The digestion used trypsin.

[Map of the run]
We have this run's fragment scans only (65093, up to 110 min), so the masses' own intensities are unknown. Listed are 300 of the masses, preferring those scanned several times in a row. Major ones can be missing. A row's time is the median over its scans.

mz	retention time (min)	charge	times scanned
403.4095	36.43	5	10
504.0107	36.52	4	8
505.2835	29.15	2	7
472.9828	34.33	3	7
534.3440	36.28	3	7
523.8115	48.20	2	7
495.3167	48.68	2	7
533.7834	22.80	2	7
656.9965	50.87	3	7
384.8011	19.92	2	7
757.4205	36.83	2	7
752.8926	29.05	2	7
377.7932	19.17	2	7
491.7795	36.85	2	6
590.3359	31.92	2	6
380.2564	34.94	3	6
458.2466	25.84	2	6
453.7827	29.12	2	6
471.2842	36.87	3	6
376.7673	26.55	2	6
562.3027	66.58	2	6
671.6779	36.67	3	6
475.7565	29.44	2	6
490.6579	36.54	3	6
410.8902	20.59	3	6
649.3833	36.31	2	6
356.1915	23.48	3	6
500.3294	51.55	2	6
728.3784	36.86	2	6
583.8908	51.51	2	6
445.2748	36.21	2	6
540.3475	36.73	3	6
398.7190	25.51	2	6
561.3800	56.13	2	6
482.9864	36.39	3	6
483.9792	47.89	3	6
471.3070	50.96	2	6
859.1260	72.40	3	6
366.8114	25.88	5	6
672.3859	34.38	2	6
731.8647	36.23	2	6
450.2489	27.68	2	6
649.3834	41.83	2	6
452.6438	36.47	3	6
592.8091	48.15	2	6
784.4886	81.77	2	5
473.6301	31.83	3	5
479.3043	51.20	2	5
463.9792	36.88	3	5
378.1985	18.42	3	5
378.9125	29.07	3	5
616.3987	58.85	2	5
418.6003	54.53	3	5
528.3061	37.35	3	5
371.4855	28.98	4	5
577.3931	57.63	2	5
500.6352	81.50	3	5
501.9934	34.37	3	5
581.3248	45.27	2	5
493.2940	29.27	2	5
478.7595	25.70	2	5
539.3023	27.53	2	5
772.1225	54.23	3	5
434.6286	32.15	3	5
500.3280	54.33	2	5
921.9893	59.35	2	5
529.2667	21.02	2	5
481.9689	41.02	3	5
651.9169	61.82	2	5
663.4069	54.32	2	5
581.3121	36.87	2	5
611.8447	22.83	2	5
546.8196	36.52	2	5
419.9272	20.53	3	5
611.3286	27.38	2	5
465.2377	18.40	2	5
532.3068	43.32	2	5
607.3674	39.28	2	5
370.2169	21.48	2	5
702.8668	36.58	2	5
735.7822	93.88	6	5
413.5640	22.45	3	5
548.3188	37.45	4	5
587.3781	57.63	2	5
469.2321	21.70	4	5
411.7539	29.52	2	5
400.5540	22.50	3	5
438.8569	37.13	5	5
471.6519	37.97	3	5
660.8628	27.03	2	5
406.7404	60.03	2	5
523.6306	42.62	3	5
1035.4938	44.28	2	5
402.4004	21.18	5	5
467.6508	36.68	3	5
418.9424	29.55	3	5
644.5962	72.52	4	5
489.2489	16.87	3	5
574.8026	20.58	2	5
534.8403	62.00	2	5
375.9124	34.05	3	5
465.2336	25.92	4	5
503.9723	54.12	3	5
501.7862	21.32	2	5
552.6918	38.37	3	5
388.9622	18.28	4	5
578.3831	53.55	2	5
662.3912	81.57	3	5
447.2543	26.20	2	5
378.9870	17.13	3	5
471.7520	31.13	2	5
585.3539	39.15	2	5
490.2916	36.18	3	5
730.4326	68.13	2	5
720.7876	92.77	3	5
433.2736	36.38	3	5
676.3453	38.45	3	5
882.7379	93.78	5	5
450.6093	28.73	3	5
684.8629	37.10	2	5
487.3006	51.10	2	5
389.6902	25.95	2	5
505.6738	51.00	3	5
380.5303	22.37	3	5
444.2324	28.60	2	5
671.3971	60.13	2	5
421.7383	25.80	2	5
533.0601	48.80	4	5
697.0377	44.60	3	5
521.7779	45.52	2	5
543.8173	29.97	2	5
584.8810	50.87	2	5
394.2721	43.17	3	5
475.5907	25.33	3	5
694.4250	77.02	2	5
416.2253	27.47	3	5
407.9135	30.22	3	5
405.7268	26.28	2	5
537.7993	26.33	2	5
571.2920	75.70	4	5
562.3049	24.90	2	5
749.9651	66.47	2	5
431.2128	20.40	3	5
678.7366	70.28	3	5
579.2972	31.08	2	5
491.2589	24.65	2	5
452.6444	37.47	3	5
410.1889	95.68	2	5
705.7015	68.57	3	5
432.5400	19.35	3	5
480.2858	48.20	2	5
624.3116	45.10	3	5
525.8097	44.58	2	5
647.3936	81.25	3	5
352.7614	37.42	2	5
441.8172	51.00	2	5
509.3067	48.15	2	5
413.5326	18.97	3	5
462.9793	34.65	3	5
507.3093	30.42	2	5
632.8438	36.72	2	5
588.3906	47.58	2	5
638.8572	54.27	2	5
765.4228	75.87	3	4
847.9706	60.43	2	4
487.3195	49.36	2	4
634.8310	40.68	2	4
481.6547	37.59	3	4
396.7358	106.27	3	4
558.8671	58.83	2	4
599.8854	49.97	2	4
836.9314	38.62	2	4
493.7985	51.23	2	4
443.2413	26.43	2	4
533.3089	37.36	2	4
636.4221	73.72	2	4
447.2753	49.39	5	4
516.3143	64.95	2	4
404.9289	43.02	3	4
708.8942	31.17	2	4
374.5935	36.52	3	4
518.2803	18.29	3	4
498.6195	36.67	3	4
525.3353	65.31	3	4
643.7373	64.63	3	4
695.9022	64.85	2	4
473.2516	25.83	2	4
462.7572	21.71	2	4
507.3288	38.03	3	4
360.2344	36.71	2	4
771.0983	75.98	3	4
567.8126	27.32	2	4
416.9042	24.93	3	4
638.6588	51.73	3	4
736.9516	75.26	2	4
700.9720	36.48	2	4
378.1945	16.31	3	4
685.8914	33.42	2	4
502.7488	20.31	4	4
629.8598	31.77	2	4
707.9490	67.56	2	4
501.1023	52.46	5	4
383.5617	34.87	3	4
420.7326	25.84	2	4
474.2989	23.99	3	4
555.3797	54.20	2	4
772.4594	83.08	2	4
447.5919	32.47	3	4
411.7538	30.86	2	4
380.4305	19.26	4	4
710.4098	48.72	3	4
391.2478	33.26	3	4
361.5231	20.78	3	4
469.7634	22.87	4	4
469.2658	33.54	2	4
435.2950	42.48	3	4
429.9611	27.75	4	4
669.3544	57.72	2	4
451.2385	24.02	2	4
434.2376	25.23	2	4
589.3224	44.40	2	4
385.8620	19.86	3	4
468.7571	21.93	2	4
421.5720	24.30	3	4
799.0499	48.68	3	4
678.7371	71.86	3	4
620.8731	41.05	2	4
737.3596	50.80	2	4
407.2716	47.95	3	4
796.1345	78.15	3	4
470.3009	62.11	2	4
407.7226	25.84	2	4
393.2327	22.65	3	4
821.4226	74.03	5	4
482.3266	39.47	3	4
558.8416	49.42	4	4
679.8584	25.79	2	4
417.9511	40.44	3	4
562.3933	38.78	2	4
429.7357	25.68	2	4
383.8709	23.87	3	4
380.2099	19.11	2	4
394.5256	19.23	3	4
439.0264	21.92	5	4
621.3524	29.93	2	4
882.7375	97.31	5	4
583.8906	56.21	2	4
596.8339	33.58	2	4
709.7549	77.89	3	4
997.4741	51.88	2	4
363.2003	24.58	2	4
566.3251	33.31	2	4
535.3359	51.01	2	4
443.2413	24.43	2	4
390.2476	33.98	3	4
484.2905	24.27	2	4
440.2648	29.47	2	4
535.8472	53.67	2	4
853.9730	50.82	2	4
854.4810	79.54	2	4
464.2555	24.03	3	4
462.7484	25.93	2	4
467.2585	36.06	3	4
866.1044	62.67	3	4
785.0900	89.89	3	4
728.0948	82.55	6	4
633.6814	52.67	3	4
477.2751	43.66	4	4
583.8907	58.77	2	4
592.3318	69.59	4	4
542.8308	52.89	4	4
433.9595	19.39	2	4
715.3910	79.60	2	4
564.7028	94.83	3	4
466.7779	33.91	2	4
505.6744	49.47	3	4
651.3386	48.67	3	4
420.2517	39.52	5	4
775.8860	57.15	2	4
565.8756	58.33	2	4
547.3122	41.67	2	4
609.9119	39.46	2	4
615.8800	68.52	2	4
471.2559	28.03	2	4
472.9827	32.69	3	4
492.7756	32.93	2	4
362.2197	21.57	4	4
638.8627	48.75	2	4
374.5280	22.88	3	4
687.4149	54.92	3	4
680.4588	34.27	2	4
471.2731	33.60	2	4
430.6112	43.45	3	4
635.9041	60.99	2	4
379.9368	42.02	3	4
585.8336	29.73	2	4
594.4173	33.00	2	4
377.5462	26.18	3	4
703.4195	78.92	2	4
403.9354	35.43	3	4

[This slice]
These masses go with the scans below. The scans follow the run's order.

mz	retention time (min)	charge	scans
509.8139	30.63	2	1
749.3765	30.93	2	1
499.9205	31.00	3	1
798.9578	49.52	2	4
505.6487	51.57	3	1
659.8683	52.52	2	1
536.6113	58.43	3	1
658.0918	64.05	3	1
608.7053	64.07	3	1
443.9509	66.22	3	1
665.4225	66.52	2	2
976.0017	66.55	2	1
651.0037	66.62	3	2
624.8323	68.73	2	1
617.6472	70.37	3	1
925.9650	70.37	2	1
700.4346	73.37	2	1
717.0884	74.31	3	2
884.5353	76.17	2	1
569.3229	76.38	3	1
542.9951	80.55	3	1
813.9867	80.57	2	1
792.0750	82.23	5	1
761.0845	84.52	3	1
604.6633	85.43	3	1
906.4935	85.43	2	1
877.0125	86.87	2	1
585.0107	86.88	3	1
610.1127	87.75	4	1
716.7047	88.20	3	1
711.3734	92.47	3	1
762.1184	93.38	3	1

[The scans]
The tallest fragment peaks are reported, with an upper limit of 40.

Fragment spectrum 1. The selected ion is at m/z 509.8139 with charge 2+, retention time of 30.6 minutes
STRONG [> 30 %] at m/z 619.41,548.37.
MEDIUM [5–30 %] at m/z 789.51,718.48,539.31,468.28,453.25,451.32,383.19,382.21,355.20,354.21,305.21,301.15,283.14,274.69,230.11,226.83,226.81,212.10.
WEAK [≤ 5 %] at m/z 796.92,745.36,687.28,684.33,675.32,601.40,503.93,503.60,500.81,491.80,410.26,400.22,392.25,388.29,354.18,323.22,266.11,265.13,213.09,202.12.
Assigned peaks:
mz,ion
451.32,y_1
548.37,y_2
619.41,y_3
718.48,y_4
789.51,y_5
230.11,b_2
301.15,b_3
400.22,b_4
601.40,y_3-H2O
212.10,b_2-H2O
213.09,b_2-NH3
283.14,b_3-H2O
382.21,b_4-H2O
383.19,b_4-NH3
453.25,b_5-H2O
202.12,a_2
500.81,precursor-H2O^2
305.21,cleaved tag
Peptide: QTAVAPK(+304.21)
Probability correct: 99%

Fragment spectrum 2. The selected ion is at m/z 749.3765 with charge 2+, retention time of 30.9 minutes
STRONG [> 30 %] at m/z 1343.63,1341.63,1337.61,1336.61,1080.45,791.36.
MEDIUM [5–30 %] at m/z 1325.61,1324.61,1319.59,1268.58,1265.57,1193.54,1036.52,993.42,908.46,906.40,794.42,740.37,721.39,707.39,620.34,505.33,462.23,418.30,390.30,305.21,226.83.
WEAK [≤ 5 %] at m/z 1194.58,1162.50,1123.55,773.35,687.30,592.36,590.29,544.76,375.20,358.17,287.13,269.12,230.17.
Assigned peaks:
mz,ion
375.20,y_3
462.23,y_4
590.29,y_5
791.36,y_7
906.40,y_8
993.42,y_9
1080.45,y_10
418.30,b_1
505.33,b_2
592.36,b_3
707.39,b_4
794.42,b_5
908.46,b_6
1036.52,b_7
1123.55,b_8
287.13,y_2-NH3
358.17,y_3-NH3
687.30,y_6-NH3
773.35,y_7-H2O
390.30,a_1
740.37,precursor-H2O^2
305.21,cleaved tag
Peptide: (+304.21)-LSSDSNQSAER
Probability correct: 99%

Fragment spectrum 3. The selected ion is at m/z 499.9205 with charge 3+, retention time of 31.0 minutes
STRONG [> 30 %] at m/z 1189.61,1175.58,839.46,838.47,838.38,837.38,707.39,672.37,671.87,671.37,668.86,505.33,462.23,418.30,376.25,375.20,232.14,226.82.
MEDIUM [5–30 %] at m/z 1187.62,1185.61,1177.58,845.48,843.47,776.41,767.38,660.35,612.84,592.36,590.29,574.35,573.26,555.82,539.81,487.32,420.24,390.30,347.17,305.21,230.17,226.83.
The same neutral mass as scan 2, in a different charge state and at about the same time. The peaks in common include scan 2's b_1, b_2, b_3, b_4, y_3, y_4 and y_5.
Assigned peaks:
mz,ion
375.20,y_3
462.23,y_4
590.29,y_5
418.30,b_1
505.33,b_2
592.36,b_3
707.39,b_4
573.26,y_5-NH3
487.32,b_2-H2O
574.35,b_3-H2O
776.41,b_5-H2O
390.30,a_1
305.21,cleaved tag
Peptide: (+304.21)-LSSDSNQSAER
Probability correct: 99%

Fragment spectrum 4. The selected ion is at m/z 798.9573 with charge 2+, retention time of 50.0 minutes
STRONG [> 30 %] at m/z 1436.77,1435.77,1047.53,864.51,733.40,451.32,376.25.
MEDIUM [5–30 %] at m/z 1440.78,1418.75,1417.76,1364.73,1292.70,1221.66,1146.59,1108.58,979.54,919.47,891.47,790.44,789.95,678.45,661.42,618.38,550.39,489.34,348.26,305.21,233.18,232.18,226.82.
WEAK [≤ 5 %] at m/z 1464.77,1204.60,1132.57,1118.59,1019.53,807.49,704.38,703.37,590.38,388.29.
Assigned peaks: no ion series assigned
Peptide: unknown

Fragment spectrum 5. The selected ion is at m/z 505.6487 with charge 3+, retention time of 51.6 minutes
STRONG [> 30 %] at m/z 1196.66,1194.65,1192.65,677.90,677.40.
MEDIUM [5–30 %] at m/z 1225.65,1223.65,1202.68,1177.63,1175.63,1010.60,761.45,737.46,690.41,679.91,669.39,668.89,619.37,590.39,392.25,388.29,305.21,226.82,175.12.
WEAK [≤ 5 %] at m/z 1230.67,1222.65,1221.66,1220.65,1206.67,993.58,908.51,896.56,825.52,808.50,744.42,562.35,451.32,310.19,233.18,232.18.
Assigned peaks:
mz,ion
175.12,y_1
825.52,y_4
896.56,y_5
1010.60,y_6
562.35,y_7^2
392.25,b_1
619.37,b_3
690.41,b_4
761.45,b_5
908.51,b_6
590.39,y_2-NH3
737.46,y_3-NH3
808.50,y_4-NH3
993.58,y_6-NH3
744.42,b_5-NH3
305.21,cleaved tag
Peptide: (+304.21)-SINAAFK(+304.21)R
Probability correct: 90%

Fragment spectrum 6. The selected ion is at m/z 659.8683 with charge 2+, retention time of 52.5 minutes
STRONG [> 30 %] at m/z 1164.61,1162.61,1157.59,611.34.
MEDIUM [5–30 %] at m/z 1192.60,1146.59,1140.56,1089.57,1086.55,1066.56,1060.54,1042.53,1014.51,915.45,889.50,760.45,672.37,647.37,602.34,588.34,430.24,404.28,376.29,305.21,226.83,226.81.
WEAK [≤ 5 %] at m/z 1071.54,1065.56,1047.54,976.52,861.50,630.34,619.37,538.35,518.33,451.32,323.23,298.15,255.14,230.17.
Assigned peaks:
mz,ion
430.24,y_4
672.37,y_6
915.45,y_8
404.28,b_1
518.33,b_2
647.37,b_3
760.45,b_4
889.50,b_5
976.52,b_6
602.34,b_8^2
255.14,y_2-NH3
630.34,b_3-NH3
376.29,a_1
619.37,a_3
861.50,a_5
305.21,cleaved tag
Peptide: (+304.21)-VNELESARP
Probability correct: 99%

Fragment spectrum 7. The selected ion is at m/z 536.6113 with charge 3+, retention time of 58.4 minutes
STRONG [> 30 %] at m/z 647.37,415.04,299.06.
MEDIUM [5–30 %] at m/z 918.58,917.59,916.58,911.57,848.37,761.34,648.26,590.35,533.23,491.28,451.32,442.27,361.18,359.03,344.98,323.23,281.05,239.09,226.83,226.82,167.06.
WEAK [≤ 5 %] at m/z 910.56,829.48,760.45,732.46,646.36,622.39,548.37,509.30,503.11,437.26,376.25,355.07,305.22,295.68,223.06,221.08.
Assigned peaks:
mz,ion
361.18,y_3
533.23,y_5
648.26,y_6
761.34,y_7
848.37,y_8
376.25,b_1
491.28,b_2
590.35,b_3
647.37,b_4
760.45,b_5
829.48,b_6-H2O
732.46,a_5
305.22,cleaved tag
Peptide: (+304.21)-ADVGISLDGDADR
Probability correct: 99%

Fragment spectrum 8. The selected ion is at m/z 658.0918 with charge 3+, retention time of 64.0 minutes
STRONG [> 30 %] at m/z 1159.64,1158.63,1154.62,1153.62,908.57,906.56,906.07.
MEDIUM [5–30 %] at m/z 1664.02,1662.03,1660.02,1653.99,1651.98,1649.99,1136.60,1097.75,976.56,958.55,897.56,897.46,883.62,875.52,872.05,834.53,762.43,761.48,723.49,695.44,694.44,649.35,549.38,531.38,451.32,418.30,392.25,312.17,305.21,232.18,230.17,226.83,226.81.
Assigned peaks:
mz,ion
451.32,y_1
883.62,y_2
1097.75,y_4
549.38,y_4^2
392.25,b_1
649.35,b_3
762.43,b_4
875.52,b_5
976.56,b_6
761.48,b_8^2
958.55,b_6-H2O
305.21,cleaved tag
Peptide: (+304.21)-SQELLTIK(+304.21)K(+304.21)
Probability correct: 99%

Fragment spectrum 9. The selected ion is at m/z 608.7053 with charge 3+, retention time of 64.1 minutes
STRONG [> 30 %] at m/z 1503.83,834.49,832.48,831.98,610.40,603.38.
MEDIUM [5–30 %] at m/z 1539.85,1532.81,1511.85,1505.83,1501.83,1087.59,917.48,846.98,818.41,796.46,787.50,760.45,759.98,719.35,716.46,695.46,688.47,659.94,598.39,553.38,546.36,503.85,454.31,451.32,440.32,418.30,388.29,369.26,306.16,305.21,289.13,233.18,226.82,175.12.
Assigned peaks:
mz,ion
175.12,y_1
306.16,y_2
719.35,y_6
818.41,y_7
917.48,y_8
1087.59,y_10
369.26,b_1^2
454.31,b_3^2
503.85,b_4^2
553.38,b_5^2
610.40,b_6^2
659.94,b_7^2
695.46,b_8^2
759.98,b_9^2
289.13,y_2-NH3
305.21,cleaved tag
Peptide: (+304.21)-K(+304.21)GIVVNVAEMR
Probability correct: 99%

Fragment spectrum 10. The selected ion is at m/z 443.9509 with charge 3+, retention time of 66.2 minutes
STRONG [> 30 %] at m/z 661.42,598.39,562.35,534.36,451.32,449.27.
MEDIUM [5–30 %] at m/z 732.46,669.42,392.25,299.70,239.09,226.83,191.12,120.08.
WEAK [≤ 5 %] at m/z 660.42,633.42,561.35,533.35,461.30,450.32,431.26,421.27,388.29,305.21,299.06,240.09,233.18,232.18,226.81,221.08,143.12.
Assigned peaks:
mz,ion
451.32,y_1
598.39,y_2
299.70,y_2^2
669.42,y_3
392.25,b_1
449.27,b_2
562.35,b_3
661.42,b_4
732.46,b_5
431.26,b_2-H2O
421.27,a_2
534.36,a_3
633.42,a_4
120.08,imm. F
305.21,cleaved tag
Peptide: (+304.21)-SGIVAFK(+304.21)
Probability correct: 99%

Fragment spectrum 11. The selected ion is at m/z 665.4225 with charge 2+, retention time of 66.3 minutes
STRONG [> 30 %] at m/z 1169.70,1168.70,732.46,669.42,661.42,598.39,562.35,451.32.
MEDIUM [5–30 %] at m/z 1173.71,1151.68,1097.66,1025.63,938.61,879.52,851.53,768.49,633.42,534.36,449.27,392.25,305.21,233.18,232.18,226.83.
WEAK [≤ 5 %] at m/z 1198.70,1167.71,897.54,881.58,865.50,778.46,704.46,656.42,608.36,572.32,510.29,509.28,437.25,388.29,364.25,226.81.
Same neutral mass as scan 10, at another charge and at about the same time. Recurring here: that scan's b_1, b_2, b_3, b_4, b_5, y_1, y_2 and y_3.
Assigned peaks:
mz,ion
451.32,y_1
598.39,y_2
669.42,y_3
768.49,y_4
881.58,y_5
392.25,b_1
449.27,b_2
562.35,b_3
661.42,b_4
732.46,b_5
879.52,b_6
364.25,a_1
534.36,a_3
633.42,a_4
704.46,a_5
851.53,a_6
656.42,precursor-H2O^2
305.21,cleaved tag
Peptide: (+304.21)-SGIVAFK(+304.21)
Probability correct: 99%

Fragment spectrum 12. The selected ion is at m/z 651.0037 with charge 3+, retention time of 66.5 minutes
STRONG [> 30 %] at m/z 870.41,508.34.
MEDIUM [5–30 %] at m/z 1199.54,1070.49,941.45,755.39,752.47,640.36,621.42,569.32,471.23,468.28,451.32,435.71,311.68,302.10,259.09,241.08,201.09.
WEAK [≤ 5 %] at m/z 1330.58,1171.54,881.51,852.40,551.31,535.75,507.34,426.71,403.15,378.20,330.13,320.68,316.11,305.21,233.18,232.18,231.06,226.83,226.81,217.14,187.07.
Assigned peaks:
mz,ion
451.32,y_1
508.34,y_2
621.42,y_3
752.47,y_4
881.51,y_5
468.28,b_1
569.32,b_2
640.36,b_3
755.39,b_4
870.41,b_5
941.45,b_6
1070.49,b_7
1199.54,b_8
1330.58,b_9
551.31,b_2-H2O
852.40,b_5-H2O
1171.54,a_8
187.07,internal AD
201.09,internal AE
231.06,internal DD
241.08,internal EE-H2O
259.09,internal EE
302.10,internal ADD
316.11,internal DAE
330.13,internal AEE
403.15,internal TADD
305.21,cleaved tag
Peptide: (+304.21)-YTADDAEEMIGK(+304.21)
Probability correct: 99%

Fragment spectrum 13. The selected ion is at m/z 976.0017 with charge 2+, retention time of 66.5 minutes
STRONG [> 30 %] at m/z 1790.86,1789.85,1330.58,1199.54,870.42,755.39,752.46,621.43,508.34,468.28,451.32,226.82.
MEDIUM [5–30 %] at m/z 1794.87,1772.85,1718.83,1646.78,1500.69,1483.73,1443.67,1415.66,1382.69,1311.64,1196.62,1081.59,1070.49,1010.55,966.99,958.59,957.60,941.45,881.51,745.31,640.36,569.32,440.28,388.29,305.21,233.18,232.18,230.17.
The same neutral mass as scan 12, at another charge and at about the same time. The peaks in common include scan 12's b_7, b_8, b_9, y_1, y_2, y_3, y_4 and y_5.
Assigned peaks:
mz,ion
451.32,y_1
508.34,y_2
621.43,y_3
752.46,y_4
881.51,y_5
1010.55,y_6
1081.59,y_7
1196.62,y_8
1311.64,y_9
1382.69,y_10
1483.73,y_11
468.28,b_1
569.32,b_2
640.36,b_3
755.39,b_4
870.42,b_5
941.45,b_6
1070.49,b_7
1199.54,b_8
1330.58,b_9
1443.67,b_10
1500.69,b_11
440.28,a_1
1415.66,a_10
966.99,precursor-H2O^2
305.21,cleaved tag
Peptide: (+304.21)-YTADDAEEMIGK(+304.21)
Probability correct: 99%

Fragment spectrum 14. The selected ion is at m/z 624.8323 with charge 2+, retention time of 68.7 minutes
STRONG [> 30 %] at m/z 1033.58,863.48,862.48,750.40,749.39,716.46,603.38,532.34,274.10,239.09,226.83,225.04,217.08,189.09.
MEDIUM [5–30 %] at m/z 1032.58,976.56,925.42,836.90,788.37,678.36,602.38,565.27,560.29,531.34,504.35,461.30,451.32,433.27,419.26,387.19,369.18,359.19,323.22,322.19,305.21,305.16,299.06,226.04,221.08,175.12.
Assigned peaks:
mz,ion
175.12,y_1
322.19,y_2
565.27,y_4
678.36,y_5
749.39,y_6
862.48,y_7
1032.58,y_9
217.08,b_2
274.10,b_3
387.19,b_4
305.16,y_2-NH3
369.18,b_4-H2O
189.09,a_2
359.19,a_4
Peptide: SEGLIAINEFR
Probability correct: 99%

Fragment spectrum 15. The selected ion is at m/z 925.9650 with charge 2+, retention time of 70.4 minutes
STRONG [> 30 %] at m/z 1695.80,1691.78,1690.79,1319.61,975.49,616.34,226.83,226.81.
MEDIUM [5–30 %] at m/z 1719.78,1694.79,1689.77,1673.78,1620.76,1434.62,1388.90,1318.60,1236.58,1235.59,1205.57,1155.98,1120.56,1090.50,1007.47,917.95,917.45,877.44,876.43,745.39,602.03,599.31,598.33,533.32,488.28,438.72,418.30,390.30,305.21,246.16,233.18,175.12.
Assigned peaks:
mz,ion
175.12,y_1
246.16,y_2
488.28,y_4
616.34,y_5
975.49,y_8
1090.50,y_9
1318.60,y_11
418.30,b_1
533.32,b_2
876.43,b_5
1007.47,b_6
1120.56,b_7
1235.59,b_8
598.33,y_5-H2O
599.31,y_5-NH3
390.30,a_1
917.45,precursor-NH3^2
305.21,cleaved tag
877.44,b_5 iso1
917.95,precursor-NH3^2 iso1
1236.58,b_8 iso1
Peptide: (+304.21)-LDNNDMIDQLEAR
Probability correct: 99%

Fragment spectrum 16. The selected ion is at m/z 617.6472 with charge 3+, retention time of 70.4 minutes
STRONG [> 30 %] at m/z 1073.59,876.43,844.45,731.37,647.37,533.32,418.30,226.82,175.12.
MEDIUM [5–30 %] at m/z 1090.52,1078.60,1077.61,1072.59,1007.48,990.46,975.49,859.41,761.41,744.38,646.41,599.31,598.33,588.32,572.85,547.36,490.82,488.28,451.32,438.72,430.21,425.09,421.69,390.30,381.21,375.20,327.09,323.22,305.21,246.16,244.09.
The same neutral mass as scan 15, in a different charge state and at about the same time. The peaks in common include that scan's b_2, b_5, b_6, y_1, y_2, y_4, y_8 and y_9.
Assigned peaks:
mz,ion
175.12,y_1
246.16,y_2
375.20,y_3
488.28,y_4
731.37,y_6
844.45,y_7
975.49,y_8
1090.52,y_9
418.30,b_1
533.32,b_2
647.37,b_3
761.41,b_4
876.43,b_5
1007.48,b_6
598.33,y_5-H2O
599.31,y_5-NH3
744.38,b_4-NH3
859.41,b_5-NH3
990.46,b_6-NH3
390.30,a_1
244.09,internal DQ
305.21,cleaved tag
Peptide: (+304.21)-LDNNDMIDQLEAR
Probability correct: 99%

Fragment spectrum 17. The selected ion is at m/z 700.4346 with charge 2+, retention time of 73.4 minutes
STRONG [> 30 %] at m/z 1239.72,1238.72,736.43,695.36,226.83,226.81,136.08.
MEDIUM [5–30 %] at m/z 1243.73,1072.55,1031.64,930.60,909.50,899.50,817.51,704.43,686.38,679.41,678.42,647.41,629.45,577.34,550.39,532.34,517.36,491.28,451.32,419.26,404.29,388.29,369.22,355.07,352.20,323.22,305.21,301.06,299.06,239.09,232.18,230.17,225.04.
Assigned peaks:
mz,ion
369.22,y_3
647.41,b_4
704.43,b_5
817.51,b_6
930.60,b_7
1031.64,b_8
352.20,y_3-NH3
679.41,y_6-NH3
736.43,y_7-NH3
305.21,cleaved tag
Peptide: (+304.21)-GTLAGLITPPR
Probability correct: 99%

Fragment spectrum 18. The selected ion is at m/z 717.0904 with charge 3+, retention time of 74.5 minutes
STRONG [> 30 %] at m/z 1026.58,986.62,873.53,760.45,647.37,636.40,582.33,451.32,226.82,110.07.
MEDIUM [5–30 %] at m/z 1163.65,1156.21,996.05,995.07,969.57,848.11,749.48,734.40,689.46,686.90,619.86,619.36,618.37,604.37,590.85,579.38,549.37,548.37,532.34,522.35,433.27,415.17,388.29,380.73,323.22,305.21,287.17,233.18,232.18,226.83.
Assigned peaks:
mz,ion
451.32,y_1
579.38,y_2
636.40,y_3
749.48,y_4
969.57,y_6
1026.58,y_7
1163.65,y_8
582.33,y_8^2
433.27,b_1
532.34,b_2
647.37,b_3
760.45,b_4
873.53,b_5
986.62,b_6
590.85,b_8^2
619.36,b_9^2
686.90,y_10-NH3^2
415.17,internal HGGY
110.07,imm. H
305.21,cleaved tag
619.86,b_9^2 iso1
Peptide: (+304.21)-QVDLIIHGGYLGQK(+304.21)
Probability correct: 99%

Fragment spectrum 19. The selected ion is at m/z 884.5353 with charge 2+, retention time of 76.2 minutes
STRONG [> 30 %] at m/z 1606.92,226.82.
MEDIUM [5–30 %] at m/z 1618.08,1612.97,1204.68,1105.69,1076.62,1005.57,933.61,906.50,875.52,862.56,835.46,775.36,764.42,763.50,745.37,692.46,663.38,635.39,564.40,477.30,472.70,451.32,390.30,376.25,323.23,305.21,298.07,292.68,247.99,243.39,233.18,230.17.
Assigned peaks:
mz,ion
451.32,y_1
564.40,y_2
692.46,y_3
763.50,y_4
862.56,y_5
933.61,y_6
1105.69,y_8
376.25,b_1
477.30,b_2
663.38,b_3
764.42,b_4
835.46,b_5
906.50,b_6
1005.57,b_7
1076.62,b_8
1204.68,b_9
635.39,a_3
875.52,precursor-H2O^2
305.21,cleaved tag
Peptide: (+304.21)-ATWTAAVAQIK(+304.21)
Probability correct: 99%

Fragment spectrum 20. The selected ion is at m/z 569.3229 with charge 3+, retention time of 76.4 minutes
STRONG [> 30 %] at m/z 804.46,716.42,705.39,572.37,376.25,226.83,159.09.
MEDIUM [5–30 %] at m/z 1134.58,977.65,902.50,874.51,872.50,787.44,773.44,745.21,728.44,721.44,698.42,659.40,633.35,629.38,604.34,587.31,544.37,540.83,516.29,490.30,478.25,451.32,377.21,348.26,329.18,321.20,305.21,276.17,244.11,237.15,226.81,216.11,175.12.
Assigned peaks:
mz,ion
175.12,y_1
276.17,y_2
377.21,y_3
490.30,y_4
604.34,y_5
705.39,y_6
804.46,y_7
1134.58,y_10
376.25,b_1
572.37,b_3
659.40,b_4
716.42,b_5
902.50,b_6
587.31,y_5-NH3
787.44,y_7-NH3
698.42,b_5-H2O
348.26,a_1
544.37,a_3
874.51,a_6
216.11,internal GW-CO
244.11,internal GW
329.18,internal TNL
159.09,imm. W
305.21,cleaved tag
Peptide: (+304.21)-APVSGWVTNLTTR
Probability correct: 99%

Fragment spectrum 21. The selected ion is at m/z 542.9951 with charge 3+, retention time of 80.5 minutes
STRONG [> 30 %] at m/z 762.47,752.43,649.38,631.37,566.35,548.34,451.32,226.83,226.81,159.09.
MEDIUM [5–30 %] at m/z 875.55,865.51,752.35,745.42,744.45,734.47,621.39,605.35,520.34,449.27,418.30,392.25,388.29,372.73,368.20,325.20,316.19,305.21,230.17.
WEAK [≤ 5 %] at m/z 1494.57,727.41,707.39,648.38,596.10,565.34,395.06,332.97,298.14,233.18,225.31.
Assigned peaks:
mz,ion
451.32,y_1
566.35,y_2
752.43,y_3
865.51,y_4
392.25,b_1
449.27,b_2
548.34,b_3
649.38,b_4
762.47,b_5
875.55,b_6
368.20,y_3-NH3^2
631.37,b_4-H2O
744.45,b_5-H2O
520.34,a_3
621.39,a_4
734.47,a_5
159.09,imm. W
305.21,cleaved tag
Peptide: (+304.21)-SGVTLLWDK(+304.21)
Probability correct: 99%

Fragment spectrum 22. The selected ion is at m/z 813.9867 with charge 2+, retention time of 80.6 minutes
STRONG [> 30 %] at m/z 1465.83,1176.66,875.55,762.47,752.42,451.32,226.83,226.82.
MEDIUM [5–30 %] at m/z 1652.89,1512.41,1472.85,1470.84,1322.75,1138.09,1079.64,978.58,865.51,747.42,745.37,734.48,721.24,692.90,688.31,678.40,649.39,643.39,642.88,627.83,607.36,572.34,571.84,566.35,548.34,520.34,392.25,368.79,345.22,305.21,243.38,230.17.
Same neutral mass as scan 21, at another charge and at about the same time. Shared peaks include that scan's b_3, b_4, b_5, b_6, y_1, y_2, y_3 and y_4.
Assigned peaks:
mz,ion
451.32,y_1
566.35,y_2
752.42,y_3
865.51,y_4
978.58,y_5
1079.64,y_6
392.25,b_1
548.34,b_3
649.39,b_4
762.47,b_5
875.55,b_6
1176.66,b_8
520.34,a_3
734.48,a_5
305.21,cleaved tag
Peptide: (+304.21)-SGVTLLWDK(+304.21)
Probability correct: 99%

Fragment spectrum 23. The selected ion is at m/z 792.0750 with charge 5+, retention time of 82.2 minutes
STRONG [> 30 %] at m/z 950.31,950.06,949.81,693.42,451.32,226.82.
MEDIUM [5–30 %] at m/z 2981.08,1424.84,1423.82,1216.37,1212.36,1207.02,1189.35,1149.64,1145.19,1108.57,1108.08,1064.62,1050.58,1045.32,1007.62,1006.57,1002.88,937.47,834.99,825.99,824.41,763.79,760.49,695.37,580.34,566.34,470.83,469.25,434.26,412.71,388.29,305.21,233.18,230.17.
Assigned peaks:
mz,ion
451.32,y_1
470.83,y_3^2
434.26,b_1
695.37,b_3
824.41,b_4
1050.58,b_6
1149.64,b_7
834.99,b_9^2
825.99,b_9-H2O^2
305.21,cleaved tag
Peptide: (+304.21)-ENFELLVSK(+304.21)PTVVFK(+304.21)EENGK(+304.21)K(+304.21)
Probability correct: 90%

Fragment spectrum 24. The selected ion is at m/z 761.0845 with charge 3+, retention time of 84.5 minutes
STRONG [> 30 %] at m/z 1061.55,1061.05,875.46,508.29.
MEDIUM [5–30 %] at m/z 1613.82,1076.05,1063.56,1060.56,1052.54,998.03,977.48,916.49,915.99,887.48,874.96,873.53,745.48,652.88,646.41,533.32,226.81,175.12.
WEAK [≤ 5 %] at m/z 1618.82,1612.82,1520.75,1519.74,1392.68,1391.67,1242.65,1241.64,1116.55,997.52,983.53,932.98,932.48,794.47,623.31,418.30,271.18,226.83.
Assigned peaks:
mz,ion
175.12,y_1
508.29,y_4
623.31,y_5
977.48,y_8
874.96,y_14^2
932.48,y_15^2
418.30,b_1
533.32,b_2
646.41,b_3
745.48,b_4
873.53,b_5
652.88,b_8^2
887.48,b_12^2
915.99,b_13^2
997.52,b_14^2
271.18,y_2-NH3
1116.55,y_9-NH3
1391.67,y_11-NH3
1519.74,y_12-NH3
1618.82,y_13-NH3
875.46,y_14^2 iso1
916.49,b_13^2 iso1
932.98,y_15^2 iso1
998.03,b_14^2 iso1
1392.68,y_11-NH3 iso1
1520.75,y_12-NH3 iso1
Peptide: (+304.21)-LDLVQFQRPAWDGYLR
Probability correct: 99%

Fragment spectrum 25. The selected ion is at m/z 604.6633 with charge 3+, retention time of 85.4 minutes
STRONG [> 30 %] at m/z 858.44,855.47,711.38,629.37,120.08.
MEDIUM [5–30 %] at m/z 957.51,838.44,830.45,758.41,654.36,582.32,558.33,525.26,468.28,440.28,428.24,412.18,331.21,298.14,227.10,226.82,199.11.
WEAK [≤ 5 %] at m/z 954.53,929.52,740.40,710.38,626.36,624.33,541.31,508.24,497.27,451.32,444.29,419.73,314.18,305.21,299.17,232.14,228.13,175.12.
Assigned peaks:
mz,ion
175.12,y_1
232.14,y_2
331.21,y_3
444.29,y_4
558.33,y_5
629.37,y_6
758.41,y_7
855.47,y_8
428.24,y_8^2
954.53,y_9
468.28,b_1
654.36,b_2
711.38,b_3
858.44,b_4
957.51,b_5
314.18,y_3-NH3
541.31,y_5-NH3
740.40,y_7-H2O
838.44,y_8-NH3
419.73,y_8-NH3^2
440.28,a_1
626.36,a_2
830.45,a_4
929.52,a_5
199.11,internal PE-CO
227.10,internal PE
228.13,internal NL
298.14,internal PEA
299.17,internal ANL
412.18,internal PEAN
525.26,internal PEANL
624.33,internal PEANLV
120.08,imm. F
305.21,cleaved tag
Peptide: (+304.21)-YWGFVPEANLVGR
Probability correct: 99%

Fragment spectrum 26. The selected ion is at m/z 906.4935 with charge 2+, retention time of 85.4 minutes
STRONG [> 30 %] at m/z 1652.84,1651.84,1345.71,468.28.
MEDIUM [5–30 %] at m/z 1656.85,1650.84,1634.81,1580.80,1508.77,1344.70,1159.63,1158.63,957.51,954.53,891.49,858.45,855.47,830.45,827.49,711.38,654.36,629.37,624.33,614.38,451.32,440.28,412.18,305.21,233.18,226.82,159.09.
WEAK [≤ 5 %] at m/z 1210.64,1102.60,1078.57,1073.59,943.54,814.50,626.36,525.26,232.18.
The same neutral mass as scan 25, in a different charge state and at about the same time. The peaks in common include that scan's b_1, b_2, b_3, b_4, b_5, y_6, y_8 and y_9.
Assigned peaks:
mz,ion
629.37,y_6
855.47,y_8
954.53,y_9
1158.63,y_11
1344.70,y_12
468.28,b_1
654.36,b_2
711.38,b_3
858.45,b_4
957.51,b_5
440.28,a_1
626.36,a_2
830.45,a_4
412.18,internal PEAN
159.09,imm. W
305.21,cleaved tag
Peptide: (+304.21)-YWGFVPEANLVGR
Probability correct: 99%
Probably mixed in: (+304.21)-AM(+15.99)TPVAWWMLHEETVYK(+304.21), charge 3, m/z 906.14; its peaks: y_1 451.32, y_2 614.38, b_3 624.33, y_4 814.50, b_6 891.49, y_5 943.54

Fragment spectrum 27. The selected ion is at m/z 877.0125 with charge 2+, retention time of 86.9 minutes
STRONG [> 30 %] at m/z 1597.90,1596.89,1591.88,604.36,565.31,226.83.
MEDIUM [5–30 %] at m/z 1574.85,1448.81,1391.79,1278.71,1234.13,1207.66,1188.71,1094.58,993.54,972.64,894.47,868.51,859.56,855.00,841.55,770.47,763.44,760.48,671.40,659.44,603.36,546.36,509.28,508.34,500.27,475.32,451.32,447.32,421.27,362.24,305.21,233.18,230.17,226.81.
Assigned peaks:
mz,ion
565.31,y_4
894.47,y_7
993.54,y_8
1094.58,y_9
1207.66,y_10
1278.71,y_11
1391.79,y_12
362.24,b_1
475.32,b_2
546.36,b_3
659.44,b_4
760.48,b_5
859.56,b_6
972.64,b_7
1188.71,b_9
841.55,b_6-H2O
447.32,a_2
868.51,precursor-NH3^2
305.21,cleaved tag
Peptide: (+304.21)-GLALTVITDNYLR
Probability correct: 99%

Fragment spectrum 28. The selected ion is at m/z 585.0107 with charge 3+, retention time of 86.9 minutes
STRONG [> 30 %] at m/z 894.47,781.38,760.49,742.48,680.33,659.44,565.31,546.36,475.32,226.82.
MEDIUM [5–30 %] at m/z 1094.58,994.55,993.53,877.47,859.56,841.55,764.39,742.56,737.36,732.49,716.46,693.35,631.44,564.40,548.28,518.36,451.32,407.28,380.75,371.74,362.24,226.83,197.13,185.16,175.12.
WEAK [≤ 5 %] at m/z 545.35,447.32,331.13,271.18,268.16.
Same neutral mass as scan 27, at another charge and at about the same time. The peaks in common include scan 27's b_3, b_4, b_5, b_6, y_4, y_7, y_8 and y_9.
Assigned peaks:
mz,ion
175.12,y_1
565.31,y_4
680.33,y_5
781.38,y_6
894.47,y_7
993.53,y_8
1094.58,y_9
362.24,b_1
475.32,b_2
546.36,b_3
659.44,b_4
760.49,b_5
859.56,b_6
271.18,y_2-NH3
548.28,y_4-NH3
742.48,b_5-H2O
841.55,b_6-H2O
447.32,a_2
518.36,a_3
631.44,a_4
732.49,a_5
331.13,internal TDN
Peptide: (+304.21)-GLALTVITDNYLR
Probability correct: 99%

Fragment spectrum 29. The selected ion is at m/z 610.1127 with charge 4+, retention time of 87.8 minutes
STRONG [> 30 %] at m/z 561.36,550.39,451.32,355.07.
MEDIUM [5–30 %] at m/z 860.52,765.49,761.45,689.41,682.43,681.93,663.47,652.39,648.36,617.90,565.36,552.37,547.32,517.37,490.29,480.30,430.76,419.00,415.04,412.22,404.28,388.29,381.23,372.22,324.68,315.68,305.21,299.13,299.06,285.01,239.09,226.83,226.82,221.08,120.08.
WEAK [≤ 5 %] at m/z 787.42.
Assigned peaks:
mz,ion
451.32,y_1
550.39,y_2
663.47,y_3
547.32,b_3
648.36,b_4
761.45,b_5
860.52,b_6
299.13,internal PSN
412.22,internal PSNI
120.08,imm. F
305.21,cleaved tag
Peptide: (+304.21)-AGNTLVVAFADPSNIIVK(+304.21)
Probability correct: 90%

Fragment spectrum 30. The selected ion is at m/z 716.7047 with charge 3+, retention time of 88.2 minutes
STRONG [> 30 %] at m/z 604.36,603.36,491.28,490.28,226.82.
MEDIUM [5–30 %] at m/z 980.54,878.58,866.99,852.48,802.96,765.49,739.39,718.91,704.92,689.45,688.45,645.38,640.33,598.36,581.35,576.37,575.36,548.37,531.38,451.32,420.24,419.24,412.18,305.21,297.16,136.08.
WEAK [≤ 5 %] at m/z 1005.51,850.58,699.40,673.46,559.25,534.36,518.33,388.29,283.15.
Assigned peaks:
mz,ion
451.32,y_1
598.36,y_2
1005.51,y_5
640.33,b_3
739.39,b_4
852.48,b_5
980.54,b_6
534.36,y_2-CH4SO
136.08,imm. Y
305.21,cleaved tag
Peptide: (+304.21)-GYDVLQYFEMM(+15.99)K(+304.21)
Probability correct: 95%
Close rivals: (+304.21)-GYDVLQYFEM(+15.99)MK(+304.21) (prob. 5%)

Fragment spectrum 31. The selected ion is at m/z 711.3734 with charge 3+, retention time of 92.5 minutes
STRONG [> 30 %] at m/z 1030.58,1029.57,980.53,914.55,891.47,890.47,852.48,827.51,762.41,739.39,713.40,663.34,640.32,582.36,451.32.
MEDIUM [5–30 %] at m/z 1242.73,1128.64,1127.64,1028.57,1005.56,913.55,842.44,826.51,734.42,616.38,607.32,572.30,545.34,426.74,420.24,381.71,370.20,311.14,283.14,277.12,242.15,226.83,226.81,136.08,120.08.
Against scan 30, this peptide measures about 15.99 Da lighter. The peaks in common include scan 30's b_3, b_4, b_5, b_6 and y_1. Moved by the same mass: that scan's y_2 to 582.36.
Assigned peaks:
mz,ion
451.32,y_1
582.36,y_2
713.40,y_3
842.44,y_4
640.32,b_3
739.39,b_4
852.48,b_5
980.53,b_6
242.15,internal LQ
277.12,internal FE
283.14,internal YF-CO
311.14,internal YF
120.08,imm. F
136.08,imm. Y
Peptide: (+304.21)-GYDVLQYFEMMK(+304.21)
Probability correct: 99%
Probably mixed in: (+304.21)-DWGVQIVDSPLAGLLSR, charge 3, m/z 710.73; its peaks: y_5 545.34, y_6 616.38, b_3 663.34, b_4 762.41, y_8 826.51, b_5 890.47, y_9 913.55, y_10 1028.57, y_11 1127.64

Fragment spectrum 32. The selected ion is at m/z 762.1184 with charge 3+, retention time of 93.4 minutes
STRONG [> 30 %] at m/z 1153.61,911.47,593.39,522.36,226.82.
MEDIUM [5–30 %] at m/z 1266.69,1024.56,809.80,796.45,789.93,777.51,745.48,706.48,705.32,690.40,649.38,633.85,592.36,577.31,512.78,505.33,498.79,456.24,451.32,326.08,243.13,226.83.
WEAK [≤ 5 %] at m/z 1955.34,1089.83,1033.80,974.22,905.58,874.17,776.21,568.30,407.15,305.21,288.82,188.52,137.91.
Assigned peaks:
mz,ion
451.32,y_1
522.36,y_2
593.39,y_3
706.48,y_4
777.51,y_5
905.58,y_6
505.33,b_2
592.36,b_3
649.38,b_4
796.45,b_5
911.47,b_6
1024.56,b_7
1153.61,b_8
1266.69,b_9
243.13,internal IE
407.15,internal SGFD
305.21,cleaved tag
Peptide: (+304.21)-SISGFDIEIIQAIAAK(+304.21)
Probability correct: 99%

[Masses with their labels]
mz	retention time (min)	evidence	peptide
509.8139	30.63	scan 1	QTAVAPK(+304.21)
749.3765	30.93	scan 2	(+304.21)-LSSDSNQSAER
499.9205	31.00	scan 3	(+304.21)-LSSDSNQSAER
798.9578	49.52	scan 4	unknown
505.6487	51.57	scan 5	(+304.21)-SINAAFK(+304.21)R
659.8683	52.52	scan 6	(+304.21)-VNELESARP
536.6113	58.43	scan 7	(+304.21)-ADVGISLDGDADR
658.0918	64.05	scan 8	(+304.21)-SQELLTIK(+304.21)K(+304.21)
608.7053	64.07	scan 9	(+304.21)-K(+304.21)GIVVNVAEMR
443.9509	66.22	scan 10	(+304.21)-SGIVAFK(+304.21)
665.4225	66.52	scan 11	(+304.21)-SGIVAFK(+304.21)
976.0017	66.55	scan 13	(+304.21)-YTADDAEEMIGK(+304.21)
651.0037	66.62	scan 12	(+304.21)-YTADDAEEMIGK(+304.21)
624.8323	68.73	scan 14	SEGLIAINEFR
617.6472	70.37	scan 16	(+304.21)-LDNNDMIDQLEAR
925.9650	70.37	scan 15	(+304.21)-LDNNDMIDQLEAR
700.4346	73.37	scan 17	(+304.21)-GTLAGLITPPR
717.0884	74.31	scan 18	(+304.21)-QVDLIIHGGYLGQK(+304.21)
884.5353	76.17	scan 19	(+304.21)-ATWTAAVAQIK(+304.21)
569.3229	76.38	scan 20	(+304.21)-APVSGWVTNLTTR
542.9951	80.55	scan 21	(+304.21)-SGVTLLWDK(+304.21)
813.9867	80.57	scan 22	(+304.21)-SGVTLLWDK(+304.21)
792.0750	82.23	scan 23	(+304.21)-ENFELLVSK(+304.21)PTVVFK(+304.21)EENGK(+304.21)K(+304.21)
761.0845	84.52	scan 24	(+304.21)-LDLVQFQRPAWDGYLR
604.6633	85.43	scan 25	(+304.21)-YWGFVPEANLVGR
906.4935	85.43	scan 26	(+304.21)-YWGFVPEANLVGR
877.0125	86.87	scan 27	(+304.21)-GLALTVITDNYLR
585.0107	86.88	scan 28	(+304.21)-GLALTVITDNYLR
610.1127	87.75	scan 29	(+304.21)-AGNTLVVAFADPSNIIVK(+304.21)
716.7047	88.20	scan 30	(+304.21)-GYDVLQYFEMM(+15.99)K(+304.21) (site uncertain)
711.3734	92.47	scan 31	(+304.21)-GYDVLQYFEMMK(+304.21)
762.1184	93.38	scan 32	(+304.21)-SISGFDIEIIQAIAAK(+304.21)